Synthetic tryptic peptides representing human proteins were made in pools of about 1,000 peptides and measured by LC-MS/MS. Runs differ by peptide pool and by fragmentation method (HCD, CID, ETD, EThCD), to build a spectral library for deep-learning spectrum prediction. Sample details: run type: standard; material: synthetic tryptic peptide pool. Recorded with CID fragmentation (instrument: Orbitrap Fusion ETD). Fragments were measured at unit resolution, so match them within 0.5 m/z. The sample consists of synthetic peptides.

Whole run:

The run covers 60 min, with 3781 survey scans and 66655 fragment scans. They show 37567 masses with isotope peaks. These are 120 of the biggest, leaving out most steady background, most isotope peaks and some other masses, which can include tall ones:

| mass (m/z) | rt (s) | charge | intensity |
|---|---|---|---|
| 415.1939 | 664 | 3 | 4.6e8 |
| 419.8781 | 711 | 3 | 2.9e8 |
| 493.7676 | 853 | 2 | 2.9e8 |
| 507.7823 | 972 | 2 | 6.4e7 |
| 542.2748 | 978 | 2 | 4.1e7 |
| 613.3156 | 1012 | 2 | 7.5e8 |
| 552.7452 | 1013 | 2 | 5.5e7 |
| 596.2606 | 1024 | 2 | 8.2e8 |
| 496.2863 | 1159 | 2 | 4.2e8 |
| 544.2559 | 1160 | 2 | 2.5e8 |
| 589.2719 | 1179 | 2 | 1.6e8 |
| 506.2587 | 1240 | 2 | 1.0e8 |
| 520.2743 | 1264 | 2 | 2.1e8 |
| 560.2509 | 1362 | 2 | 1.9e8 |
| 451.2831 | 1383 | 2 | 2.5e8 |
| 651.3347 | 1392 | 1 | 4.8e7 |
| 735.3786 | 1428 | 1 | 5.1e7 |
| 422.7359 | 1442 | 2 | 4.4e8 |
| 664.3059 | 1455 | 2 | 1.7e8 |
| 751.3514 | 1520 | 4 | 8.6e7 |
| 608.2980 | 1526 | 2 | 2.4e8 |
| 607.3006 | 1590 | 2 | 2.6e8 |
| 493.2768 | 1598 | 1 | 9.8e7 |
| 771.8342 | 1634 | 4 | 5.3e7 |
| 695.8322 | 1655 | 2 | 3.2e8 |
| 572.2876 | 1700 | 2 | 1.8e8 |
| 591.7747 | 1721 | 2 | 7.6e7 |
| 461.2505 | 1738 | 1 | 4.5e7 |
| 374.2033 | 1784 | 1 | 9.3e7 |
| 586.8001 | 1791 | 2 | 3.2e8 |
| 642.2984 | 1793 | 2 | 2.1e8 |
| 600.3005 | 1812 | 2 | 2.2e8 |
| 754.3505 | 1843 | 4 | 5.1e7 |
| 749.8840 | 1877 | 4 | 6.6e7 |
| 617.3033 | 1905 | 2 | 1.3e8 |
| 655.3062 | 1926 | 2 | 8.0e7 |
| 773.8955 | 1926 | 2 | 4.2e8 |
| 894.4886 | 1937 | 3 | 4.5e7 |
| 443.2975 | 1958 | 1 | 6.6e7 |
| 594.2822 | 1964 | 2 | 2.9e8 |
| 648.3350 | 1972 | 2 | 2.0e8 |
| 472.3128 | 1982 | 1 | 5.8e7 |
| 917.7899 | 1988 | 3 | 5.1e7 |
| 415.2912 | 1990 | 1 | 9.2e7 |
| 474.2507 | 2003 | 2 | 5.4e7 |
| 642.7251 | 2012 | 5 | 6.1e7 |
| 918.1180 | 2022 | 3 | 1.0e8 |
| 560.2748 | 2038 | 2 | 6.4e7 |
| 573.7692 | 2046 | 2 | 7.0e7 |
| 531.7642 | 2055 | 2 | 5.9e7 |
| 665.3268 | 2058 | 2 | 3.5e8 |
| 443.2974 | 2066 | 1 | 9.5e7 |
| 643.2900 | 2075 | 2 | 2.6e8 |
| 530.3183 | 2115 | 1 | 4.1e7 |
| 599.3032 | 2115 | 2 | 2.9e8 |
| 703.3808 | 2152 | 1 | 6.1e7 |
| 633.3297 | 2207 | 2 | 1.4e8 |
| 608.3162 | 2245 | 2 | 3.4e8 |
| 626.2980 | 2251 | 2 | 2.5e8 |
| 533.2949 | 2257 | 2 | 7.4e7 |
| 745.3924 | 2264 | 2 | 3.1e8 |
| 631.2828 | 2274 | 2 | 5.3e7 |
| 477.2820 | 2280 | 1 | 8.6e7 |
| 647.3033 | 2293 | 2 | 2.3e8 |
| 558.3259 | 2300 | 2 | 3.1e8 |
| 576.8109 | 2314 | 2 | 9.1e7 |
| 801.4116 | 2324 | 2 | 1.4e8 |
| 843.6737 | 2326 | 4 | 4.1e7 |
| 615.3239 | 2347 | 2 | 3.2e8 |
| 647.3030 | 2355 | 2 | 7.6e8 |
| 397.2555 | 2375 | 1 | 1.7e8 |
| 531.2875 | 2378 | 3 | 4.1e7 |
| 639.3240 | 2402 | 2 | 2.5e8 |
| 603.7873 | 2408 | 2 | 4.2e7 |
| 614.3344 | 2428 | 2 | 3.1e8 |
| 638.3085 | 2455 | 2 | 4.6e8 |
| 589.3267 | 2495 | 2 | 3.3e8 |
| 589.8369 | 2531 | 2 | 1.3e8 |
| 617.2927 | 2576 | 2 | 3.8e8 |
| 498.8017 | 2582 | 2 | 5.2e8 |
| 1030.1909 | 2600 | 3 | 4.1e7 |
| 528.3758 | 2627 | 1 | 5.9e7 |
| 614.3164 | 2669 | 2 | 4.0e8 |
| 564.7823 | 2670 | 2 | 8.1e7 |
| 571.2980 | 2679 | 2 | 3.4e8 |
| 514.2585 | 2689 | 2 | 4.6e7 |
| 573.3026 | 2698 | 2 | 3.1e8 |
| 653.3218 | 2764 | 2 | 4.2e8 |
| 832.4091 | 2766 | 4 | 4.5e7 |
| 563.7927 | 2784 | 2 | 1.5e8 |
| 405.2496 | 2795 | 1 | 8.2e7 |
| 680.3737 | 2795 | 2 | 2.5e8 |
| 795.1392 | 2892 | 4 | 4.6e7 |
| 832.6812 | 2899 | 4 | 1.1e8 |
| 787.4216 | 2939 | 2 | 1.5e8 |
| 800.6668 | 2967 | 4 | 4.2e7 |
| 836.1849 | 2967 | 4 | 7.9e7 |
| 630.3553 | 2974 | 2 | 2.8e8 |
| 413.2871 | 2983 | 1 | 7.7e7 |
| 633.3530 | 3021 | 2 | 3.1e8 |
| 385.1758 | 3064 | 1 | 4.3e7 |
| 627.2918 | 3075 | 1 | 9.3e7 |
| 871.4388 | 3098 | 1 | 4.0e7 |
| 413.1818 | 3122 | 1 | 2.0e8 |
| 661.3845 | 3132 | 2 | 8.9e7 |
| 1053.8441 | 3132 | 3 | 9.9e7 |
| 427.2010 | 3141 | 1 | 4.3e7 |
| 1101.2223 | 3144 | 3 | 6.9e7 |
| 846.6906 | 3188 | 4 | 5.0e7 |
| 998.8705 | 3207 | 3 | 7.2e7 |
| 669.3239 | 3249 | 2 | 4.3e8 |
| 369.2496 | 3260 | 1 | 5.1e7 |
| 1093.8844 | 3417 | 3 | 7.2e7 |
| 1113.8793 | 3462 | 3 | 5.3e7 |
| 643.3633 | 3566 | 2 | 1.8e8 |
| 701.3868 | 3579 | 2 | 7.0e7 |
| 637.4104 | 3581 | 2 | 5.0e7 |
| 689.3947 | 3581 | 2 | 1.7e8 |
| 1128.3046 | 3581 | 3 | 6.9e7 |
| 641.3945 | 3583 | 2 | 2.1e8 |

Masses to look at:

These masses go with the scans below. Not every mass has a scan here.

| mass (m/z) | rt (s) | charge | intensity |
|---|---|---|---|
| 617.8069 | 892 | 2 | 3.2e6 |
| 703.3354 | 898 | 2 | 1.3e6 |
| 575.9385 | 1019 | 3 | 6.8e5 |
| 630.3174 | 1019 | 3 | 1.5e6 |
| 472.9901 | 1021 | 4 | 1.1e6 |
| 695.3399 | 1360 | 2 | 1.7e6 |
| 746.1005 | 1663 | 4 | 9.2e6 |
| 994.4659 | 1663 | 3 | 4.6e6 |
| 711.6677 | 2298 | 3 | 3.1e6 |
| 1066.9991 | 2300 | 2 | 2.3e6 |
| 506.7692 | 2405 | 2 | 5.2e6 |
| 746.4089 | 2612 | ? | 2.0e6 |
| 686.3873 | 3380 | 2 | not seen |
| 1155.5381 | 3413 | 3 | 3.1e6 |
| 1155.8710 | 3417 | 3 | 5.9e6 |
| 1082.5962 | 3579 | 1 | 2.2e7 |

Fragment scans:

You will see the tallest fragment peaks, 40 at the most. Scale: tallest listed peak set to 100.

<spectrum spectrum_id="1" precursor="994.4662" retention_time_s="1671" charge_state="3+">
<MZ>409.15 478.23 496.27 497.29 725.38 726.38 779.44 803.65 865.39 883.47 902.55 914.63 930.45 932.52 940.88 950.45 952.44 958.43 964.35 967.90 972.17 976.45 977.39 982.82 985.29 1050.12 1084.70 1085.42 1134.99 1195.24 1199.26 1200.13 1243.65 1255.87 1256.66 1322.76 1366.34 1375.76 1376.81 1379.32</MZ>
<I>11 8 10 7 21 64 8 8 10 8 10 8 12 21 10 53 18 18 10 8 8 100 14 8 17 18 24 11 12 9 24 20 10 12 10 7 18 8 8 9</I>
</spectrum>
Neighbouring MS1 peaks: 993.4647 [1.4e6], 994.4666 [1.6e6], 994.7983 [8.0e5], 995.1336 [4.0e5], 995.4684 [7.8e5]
Peptide: HLSESESLPEHC[+57.0215]LSGPSSQVQVDTTEK [probable, 90%]
Marked peaks: y_4 = 478.23 | y_13 = 1375.76 | y_19(2+) = 1050.12 | y_24(2+) = 1322.76 | y_25(2+) = 1366.34 | b_8 = 883.47 | b_18(2+) = 967.90 | b_22(2+) = 1195.24 | y_8-NH3 = 902.55 | y_15-H2O(2+) = 779.44 | b_8-H2O = 865.39 | b_23-H2O(2+) = 1243.65 | a_9 = 952.44 | y_13 13C = 1376.81

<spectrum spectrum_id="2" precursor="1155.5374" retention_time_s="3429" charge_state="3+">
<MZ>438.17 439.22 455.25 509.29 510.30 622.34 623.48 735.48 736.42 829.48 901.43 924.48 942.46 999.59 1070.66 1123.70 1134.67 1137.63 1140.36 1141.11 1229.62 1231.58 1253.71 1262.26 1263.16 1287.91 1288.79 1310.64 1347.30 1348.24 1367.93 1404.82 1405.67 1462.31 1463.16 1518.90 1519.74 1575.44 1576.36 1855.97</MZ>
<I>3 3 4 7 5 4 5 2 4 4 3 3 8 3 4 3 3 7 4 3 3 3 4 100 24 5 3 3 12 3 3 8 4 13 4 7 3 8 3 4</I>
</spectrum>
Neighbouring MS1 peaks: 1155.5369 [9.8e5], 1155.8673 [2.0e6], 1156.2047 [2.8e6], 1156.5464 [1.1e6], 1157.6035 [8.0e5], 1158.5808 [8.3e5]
Peptide: WELLDDGIPGTEGEFFAKDLSQDTWYEFR [probable, 90%]
Marked peaks: y_6 = 901.43 | y_9 = 1231.58 | y_18(2+) = 1134.67 | y_21(2+) = 1262.26 | y_23(2+) = 1347.30 | y_24(2+) = 1404.82 | y_25(2+) = 1462.31 | y_26(2+) = 1518.90 | y_27(2+) = 1575.44 | b_7 = 829.48 | b_8 = 942.46 | b_8-H2O = 924.48

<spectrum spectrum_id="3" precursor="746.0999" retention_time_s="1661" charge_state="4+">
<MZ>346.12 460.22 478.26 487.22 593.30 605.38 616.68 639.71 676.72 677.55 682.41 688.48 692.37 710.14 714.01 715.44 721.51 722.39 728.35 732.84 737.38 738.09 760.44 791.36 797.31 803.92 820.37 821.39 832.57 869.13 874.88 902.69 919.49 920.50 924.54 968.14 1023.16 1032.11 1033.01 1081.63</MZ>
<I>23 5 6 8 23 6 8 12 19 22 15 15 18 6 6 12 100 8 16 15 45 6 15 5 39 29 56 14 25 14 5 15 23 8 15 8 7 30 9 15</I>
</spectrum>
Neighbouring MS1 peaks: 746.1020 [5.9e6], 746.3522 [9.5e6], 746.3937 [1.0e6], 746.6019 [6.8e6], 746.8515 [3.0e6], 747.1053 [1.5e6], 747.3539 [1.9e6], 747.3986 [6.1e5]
Peptide: HLSESESLPEHC[+57.0215]LSGPSSQVQVDTTEK [secure, 99%]
Marked peaks: y_4 = 478.26 | y_5 = 593.30 | y_6 = 692.37 | y_7 = 820.37 | y_8 = 919.49 | y_20(3+) = 738.09 | b_13(2+) = 760.44 | b_14(2+) = 803.92 | b_15(2+) = 832.57 | b_17(2+) = 924.54 | b_17(3+) = 616.68 | b_18(2+) = 968.14 | b_19(2+) = 1032.11 | b_20(3+) = 721.51 | b_22(3+) = 797.31 | b_19-H2O(2+) = 1023.16 | y_13(2+) or b_19(3+) = 688.48 | b_20(2+) or a_10 = 1081.63 | y_7 13C = 821.39 | y_8 13C = 920.50

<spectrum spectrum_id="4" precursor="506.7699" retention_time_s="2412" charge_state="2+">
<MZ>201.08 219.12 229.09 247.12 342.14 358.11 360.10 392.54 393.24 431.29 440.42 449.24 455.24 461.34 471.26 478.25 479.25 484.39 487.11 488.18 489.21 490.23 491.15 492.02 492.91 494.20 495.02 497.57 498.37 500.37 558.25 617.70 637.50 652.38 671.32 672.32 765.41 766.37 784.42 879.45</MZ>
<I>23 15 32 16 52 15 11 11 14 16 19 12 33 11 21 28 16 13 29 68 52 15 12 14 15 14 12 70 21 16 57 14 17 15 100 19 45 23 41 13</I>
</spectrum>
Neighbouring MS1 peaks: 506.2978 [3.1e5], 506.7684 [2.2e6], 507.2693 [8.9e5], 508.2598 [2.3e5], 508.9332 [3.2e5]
Peptide: DLIISISHD [secure, 99%]
Marked peaks: y_3 = 358.11 | y_4 = 471.26 | y_5 = 558.25 | y_6 = 671.32 | y_7 = 784.42 | y_8(2+) = 449.24 | b_2 = 229.09 | b_3 = 342.14 | b_4 = 455.24 | b_8 = 879.45 | a_2 = 201.08 | b_8(2+) or y_8-H2O(2+) = 440.42 | precursor-H2O(2+) = 497.57 | y_6 13C = 672.32

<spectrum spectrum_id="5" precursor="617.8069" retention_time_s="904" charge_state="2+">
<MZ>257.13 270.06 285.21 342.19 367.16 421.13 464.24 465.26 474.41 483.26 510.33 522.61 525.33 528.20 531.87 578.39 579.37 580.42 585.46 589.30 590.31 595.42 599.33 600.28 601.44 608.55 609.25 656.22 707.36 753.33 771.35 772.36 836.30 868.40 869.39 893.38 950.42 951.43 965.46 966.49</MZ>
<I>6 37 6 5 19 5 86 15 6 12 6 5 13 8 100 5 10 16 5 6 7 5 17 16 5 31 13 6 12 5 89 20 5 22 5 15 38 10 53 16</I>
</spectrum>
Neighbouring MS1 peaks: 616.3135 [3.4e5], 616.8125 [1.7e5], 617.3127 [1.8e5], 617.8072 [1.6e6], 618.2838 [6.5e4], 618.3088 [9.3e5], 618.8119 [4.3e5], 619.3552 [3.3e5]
Peptide: GGAVGGEKDPPPPG [secure, 99%]
Marked peaks: y_3 = 270.06 | y_4 = 367.16 | y_5 = 464.24 | y_6 = 579.37 | y_7 = 707.36 | y_8 = 836.30 | y_9 = 893.38 | y_10 = 950.42 | y_11(2+) = 525.33 | y_13(2+) = 589.30 | b_4 = 285.21 | b_5 = 342.19 | b_7 = 528.20 | b_8 = 656.22 | b_9 = 771.35 | b_10 = 868.40 | b_11 = 965.46 | b_11(2+) = 483.26 | b_12(2+) = 531.87 | b_7-H2O = 510.33 | b_9-H2O = 753.33 | a_4 = 257.13 | b_13(2+) or y_13-H2O(2+) = 580.42 | precursor-H2O(2+) = 608.55 | y_5 13C = 465.26 | b_9 13C = 772.36 | b_10 13C = 869.39 | y_10 13C = 951.43 | b_11 13C = 966.49

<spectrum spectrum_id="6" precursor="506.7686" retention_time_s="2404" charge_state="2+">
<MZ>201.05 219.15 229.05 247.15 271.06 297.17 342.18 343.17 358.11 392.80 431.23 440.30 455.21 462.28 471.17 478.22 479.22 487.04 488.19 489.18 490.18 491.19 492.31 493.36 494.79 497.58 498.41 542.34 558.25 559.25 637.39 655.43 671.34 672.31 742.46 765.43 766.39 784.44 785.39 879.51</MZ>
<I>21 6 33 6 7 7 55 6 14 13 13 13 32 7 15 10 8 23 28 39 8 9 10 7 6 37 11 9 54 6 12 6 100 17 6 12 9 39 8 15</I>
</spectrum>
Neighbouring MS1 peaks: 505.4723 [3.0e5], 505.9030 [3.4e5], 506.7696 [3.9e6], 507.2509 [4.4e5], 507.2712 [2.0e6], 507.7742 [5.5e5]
Same precursor as scan 4 and at about the same time. The peaks in common include scan 4's b_3, b_4, b_8, y_3, y_4, y_5, y_6 and y_7.
Peptide: DLIISISHD [secure, 99%]
Marked peaks: y_2 = 271.06 | y_3 = 358.11 | y_4 = 471.17 | y_5 = 558.25 | y_6 = 671.34 | y_7 = 784.44 | y_7(2+) = 392.80 | b_2 = 229.05 | b_3 = 342.18 | b_4 = 455.21 | b_5 = 542.34 | b_6 = 655.43 | b_7 = 742.46 | b_8 = 879.51 | b_6-H2O = 637.39 | a_2 = 201.05 | b_8(2+) or y_8-H2O(2+) = 440.30 | precursor-H2O(2+) = 497.58 | y_5 13C = 559.25 | y_6 13C = 672.31 | y_7 13C = 785.39

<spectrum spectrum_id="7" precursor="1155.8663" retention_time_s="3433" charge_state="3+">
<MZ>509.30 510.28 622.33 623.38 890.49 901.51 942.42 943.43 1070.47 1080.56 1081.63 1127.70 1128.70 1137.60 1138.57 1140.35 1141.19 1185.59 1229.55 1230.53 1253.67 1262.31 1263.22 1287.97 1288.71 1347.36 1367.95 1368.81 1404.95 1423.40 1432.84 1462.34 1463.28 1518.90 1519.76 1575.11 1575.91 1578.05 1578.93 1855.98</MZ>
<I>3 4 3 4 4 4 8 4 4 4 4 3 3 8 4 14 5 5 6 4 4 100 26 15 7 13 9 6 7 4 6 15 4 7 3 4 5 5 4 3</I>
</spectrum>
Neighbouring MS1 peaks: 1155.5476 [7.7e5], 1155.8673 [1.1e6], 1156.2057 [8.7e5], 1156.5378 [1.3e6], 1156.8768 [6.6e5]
Against scan 2, the neutral mass is about 0.99 Da heavier. Recurring here: scan 2's b_8, y_6, y_21(2+), y_23(2+), y_25(2+) and y_27(2+).
Peptide: WELLDDGIPGTEGEFFAKDLSQ[+0.9840]DTWYEFR [favoured, 65%]; WELLDDGIPGTEGEFFAKDLSQDTWYEFR picked at isotope +1 [outside chance, 5%]
Deamidation and a 13C precursor both add about 1 Da.
Marked peaks, assuming the first: y_6 = 901.51 | y_17(2+) = 1070.47 | y_19(2+) = 1185.59 | y_21(2+) = 1262.31 | y_23(2+) = 1347.36 | y_25(2+) = 1462.34 | y_27(2+) = 1575.91 | b_8 = 942.42 | y_21-H2O(2+) = 1253.67 | b_8 13C = 943.43

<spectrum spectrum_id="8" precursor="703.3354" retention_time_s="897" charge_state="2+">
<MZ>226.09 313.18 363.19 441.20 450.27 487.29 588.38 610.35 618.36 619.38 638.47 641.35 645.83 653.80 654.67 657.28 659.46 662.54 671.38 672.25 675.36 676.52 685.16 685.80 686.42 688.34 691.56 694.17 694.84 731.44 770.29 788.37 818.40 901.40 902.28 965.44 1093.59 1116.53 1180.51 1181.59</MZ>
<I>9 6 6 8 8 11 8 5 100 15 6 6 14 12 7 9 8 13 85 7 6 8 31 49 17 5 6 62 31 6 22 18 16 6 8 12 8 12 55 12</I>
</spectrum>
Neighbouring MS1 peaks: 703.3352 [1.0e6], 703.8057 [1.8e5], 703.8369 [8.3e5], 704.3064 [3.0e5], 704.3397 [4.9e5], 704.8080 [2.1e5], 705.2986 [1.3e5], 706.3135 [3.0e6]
Peptide: PQSQM[+15.9949]SLPASSEK [secure, 99%]
Marked peaks: y_3 = 363.19 | y_4 = 450.27 | y_6 = 618.36 | y_7 = 731.44 | y_8 = 818.40 | y_9 = 965.44 | y_10 = 1093.59 | y_11 = 1180.51 | b_2 = 226.09 | b_3 = 313.18 | b_4 = 441.20 | b_5 = 588.38 | b_6 = 675.36 | b_7 = 788.37 | y_12-H2O(2+) = 645.83 | b_6-H2O = 657.28 | b_7-H2O = 770.29 | precursor-H2O(2+) = 694.17 | y_6 13C = 619.38 | y_11 13C = 1181.59

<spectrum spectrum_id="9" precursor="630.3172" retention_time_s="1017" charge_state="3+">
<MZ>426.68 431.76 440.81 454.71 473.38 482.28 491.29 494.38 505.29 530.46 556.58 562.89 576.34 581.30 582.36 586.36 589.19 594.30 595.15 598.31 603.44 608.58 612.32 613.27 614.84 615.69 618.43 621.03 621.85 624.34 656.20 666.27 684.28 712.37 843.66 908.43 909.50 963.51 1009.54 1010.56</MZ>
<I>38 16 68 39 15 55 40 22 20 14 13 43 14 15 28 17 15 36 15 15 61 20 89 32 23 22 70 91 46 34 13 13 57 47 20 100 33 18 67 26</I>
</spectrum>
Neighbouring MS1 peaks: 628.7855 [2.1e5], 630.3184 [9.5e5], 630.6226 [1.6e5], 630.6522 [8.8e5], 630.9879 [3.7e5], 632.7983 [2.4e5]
Peptide: GSHQHHPVTPVSTVYSR [probable, 90%]
Marked peaks: y_6 = 712.37 | y_8 = 908.43 | y_8(2+) = 454.71 | y_9 = 1009.54 | y_9(2+) = 505.29 | y_11(2+) = 603.44 | y_15(3+) = 582.36 | b_6 = 684.28 | b_8(2+) = 440.81 | b_9(2+) = 491.29 | b_11(2+) = 589.19 | b_6-H2O = 666.27 | b_8-H2O(2+) = 431.76 | b_9-H2O = 963.51 | y_8 13C = 909.50 | y_9 13C = 1010.56

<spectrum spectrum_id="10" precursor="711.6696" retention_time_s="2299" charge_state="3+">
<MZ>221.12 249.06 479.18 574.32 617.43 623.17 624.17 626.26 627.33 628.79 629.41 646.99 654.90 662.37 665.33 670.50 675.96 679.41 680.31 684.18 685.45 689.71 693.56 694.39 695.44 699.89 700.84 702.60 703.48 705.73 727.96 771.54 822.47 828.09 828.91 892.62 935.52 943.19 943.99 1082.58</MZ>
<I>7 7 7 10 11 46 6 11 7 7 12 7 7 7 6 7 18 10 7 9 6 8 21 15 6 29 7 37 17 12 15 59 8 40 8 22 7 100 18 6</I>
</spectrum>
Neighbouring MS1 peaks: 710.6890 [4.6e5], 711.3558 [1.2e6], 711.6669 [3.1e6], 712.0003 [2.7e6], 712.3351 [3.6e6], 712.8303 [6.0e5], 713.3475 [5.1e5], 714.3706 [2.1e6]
Peptide: TFTELSNENSALHEVYAHA [probable, 90%]
Marked peaks: y_13(2+) = 727.96 | y_14(2+) = 771.54 | y_15(2+) = 828.09 | y_16(2+) = 892.62 | y_17(2+) = 943.19 | y_17(3+) = 629.41 | b_2 = 249.06 | b_4 = 479.18 | b_6 = 679.41 | y_17-H2O(3+) = 623.17 | b_5-H2O = 574.32 | a_2 = 221.12 | precursor-H2O(3+) = 705.73

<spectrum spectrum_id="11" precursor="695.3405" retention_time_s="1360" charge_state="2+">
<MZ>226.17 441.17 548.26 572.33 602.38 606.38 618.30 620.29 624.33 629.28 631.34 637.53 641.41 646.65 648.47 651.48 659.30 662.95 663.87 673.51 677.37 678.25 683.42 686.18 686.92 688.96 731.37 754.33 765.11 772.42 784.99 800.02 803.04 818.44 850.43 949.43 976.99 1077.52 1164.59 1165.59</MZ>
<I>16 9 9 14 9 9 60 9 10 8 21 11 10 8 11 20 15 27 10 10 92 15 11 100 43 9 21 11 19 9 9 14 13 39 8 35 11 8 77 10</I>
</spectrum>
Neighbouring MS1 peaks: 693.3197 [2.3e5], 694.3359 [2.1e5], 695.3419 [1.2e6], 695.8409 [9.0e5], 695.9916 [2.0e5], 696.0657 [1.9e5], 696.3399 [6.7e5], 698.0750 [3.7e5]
Relative to scan 8, the neutral mass is about 15.99 Da lighter. Shared peaks include that scan's b_2, b_4, y_6, y_7 and y_8. Moved by the same mass: scan 8's b_5 to 572.33, b_6 to 659.30, b_7 to 772.42, y_9 to 949.43, y_10 to 1077.52.
Peptide: PQSQMSLPASSEK [secure, 99%]
Marked peaks: y_6 = 618.30 | y_7 = 731.37 | y_8 = 818.44 | y_9 = 949.43 | y_10 = 1077.52 | y_11 = 1164.59 | b_2 = 226.17 | b_4 = 441.17 | b_5 = 572.33 | b_6 = 659.30 | b_7 = 772.42 | b_7-H2O = 754.33 | a_6 = 631.34 | precursor-H2O(2+) = 686.18 | y_11 13C = 1165.59

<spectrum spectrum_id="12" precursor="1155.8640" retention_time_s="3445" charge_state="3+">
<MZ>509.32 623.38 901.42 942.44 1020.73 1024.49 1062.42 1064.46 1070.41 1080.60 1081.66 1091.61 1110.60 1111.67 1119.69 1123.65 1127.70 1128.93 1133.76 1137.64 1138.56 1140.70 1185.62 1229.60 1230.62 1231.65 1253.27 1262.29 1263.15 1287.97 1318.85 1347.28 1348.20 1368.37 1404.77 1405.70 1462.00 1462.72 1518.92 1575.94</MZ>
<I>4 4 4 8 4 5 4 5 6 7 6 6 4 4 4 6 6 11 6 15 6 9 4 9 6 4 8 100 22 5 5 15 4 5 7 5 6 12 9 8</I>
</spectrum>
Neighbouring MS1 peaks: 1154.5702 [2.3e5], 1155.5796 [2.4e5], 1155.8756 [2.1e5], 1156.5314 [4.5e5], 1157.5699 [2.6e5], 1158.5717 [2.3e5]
Peptide: WELLDDGIPGTEGEFFAKDLSQ[+0.9840]DTWYEFR [uncertain, 40%]; WELLDDGIPGTEGEFFAKDLSQDTWYEFR picked at isotope +1 [outside chance, 15%]
Deamidation and a 13C precursor both add about 1 Da.
Marked peaks, assuming the first: y_6 = 901.42 | y_17(2+) = 1070.41 | y_19(2+) = 1185.62 | y_21(2+) = 1262.29 | y_23(2+) = 1347.28 | y_25(2+) = 1462.72 | y_26(2+) = 1518.92 | y_27(2+) = 1575.94 | b_8 = 942.44

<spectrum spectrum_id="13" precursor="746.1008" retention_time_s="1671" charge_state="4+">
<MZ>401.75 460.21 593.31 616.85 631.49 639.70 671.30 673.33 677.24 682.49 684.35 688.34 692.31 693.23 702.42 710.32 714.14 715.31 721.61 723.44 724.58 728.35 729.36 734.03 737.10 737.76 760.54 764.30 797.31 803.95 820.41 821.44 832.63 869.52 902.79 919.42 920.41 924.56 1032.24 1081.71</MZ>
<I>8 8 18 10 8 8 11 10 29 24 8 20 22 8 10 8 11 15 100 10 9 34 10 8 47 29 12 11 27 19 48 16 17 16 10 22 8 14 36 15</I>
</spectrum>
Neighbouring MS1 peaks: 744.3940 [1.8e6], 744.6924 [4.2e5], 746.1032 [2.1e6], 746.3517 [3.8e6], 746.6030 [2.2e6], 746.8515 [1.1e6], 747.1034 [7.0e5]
Same precursor as scan 3 and at about the same time. Recurring here: that scan's b_17(3+), b_19(2+), b_20(3+), b_22(3+), y_5, y_6, y_7 and y_8.
Peptide: HLSESESLPEHC[+57.0215]LSGPSSQVQVDTTEK [probable, 90%]
Marked peaks: y_5 = 593.31 | y_6 = 692.31 | y_7 = 820.41 | y_8 = 919.42 | b_13(2+) = 760.54 | b_14(2+) = 803.95 | b_15(2+) = 832.63 | b_17(2+) = 924.56 | b_17(3+) = 616.85 | b_19(2+) = 1032.24 | b_20(2+) = 1081.71 | b_20(3+) = 721.61 | b_21(3+) = 764.30 | b_22(3+) = 797.31 | y_6 13C = 693.23 | y_7 13C = 821.44 | y_8 13C = 920.41

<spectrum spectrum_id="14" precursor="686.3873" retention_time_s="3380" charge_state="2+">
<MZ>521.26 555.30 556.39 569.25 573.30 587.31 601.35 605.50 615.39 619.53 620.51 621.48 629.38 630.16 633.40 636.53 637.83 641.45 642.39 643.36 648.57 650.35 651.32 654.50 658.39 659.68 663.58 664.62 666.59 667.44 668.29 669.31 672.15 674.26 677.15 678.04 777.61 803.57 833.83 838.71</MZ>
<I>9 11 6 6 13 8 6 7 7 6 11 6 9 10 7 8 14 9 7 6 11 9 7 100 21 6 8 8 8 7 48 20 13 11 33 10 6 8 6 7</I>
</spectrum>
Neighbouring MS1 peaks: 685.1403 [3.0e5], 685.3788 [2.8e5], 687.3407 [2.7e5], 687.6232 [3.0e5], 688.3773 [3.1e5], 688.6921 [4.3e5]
Peptide: no peptide assigned

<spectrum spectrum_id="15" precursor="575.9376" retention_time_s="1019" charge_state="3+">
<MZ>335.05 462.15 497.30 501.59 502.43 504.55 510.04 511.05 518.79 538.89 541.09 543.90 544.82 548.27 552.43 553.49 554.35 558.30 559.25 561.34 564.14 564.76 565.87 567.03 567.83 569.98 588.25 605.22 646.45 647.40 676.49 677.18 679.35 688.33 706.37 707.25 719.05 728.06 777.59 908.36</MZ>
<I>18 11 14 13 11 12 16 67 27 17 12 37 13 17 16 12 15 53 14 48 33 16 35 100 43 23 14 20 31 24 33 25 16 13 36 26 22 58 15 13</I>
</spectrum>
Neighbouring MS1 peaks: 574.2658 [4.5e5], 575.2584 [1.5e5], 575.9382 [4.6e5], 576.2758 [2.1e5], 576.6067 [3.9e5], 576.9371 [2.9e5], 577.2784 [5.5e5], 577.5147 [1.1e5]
Peptide: GDVYSQRDVTGTGENK [probable, 90%]
Marked peaks: y_5 = 548.27 | y_6 = 605.22 | y_7 = 706.37 | y_10(2+) = 538.89 | y_12(2+) = 646.45 | y_13(2+) = 728.06 | y_14(2+) = 777.59 | y_14(3+) = 518.79 | b_9(2+) = 511.05 | b_10(2+) = 561.34 | y_6-NH3 = 588.25 | y_7-H2O = 688.33 | b_10-H2O(2+) = 552.43 | precursor-H2O(3+) = 569.98

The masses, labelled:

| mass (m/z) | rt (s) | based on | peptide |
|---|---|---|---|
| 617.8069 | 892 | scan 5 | GGAVGGEKDPPPPG |
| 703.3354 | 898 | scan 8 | PQSQM[+15.9949]SLPASSEK |
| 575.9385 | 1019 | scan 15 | GDVYSQRDVTGTGENK |
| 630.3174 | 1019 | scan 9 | GSHQHHPVTPVSTVYSR |
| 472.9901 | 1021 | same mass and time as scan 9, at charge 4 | GSHQHHPVTPVSTVYSR |
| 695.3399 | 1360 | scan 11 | PQSQMSLPASSEK |
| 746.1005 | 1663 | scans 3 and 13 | HLSESESLPEHC[+57.0215]LSGPSSQVQVDTTEK |
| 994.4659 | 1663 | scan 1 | HLSESESLPEHC[+57.0215]LSGPSSQVQVDTTEK |
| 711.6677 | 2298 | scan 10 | TFTELSNENSALHEVYAHA |
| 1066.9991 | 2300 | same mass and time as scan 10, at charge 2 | TFTELSNENSALHEVYAHA |
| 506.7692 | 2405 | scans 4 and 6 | DLIISISHD |
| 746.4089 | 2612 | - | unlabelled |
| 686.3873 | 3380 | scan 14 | unlabelled |
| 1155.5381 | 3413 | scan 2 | WELLDDGIPGTEGEFFAKDLSQDTWYEFR |
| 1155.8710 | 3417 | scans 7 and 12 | WELLDDGIPGTEGEFFAKDLSQ[+0.9840]DTWYEFR (uncertain) |
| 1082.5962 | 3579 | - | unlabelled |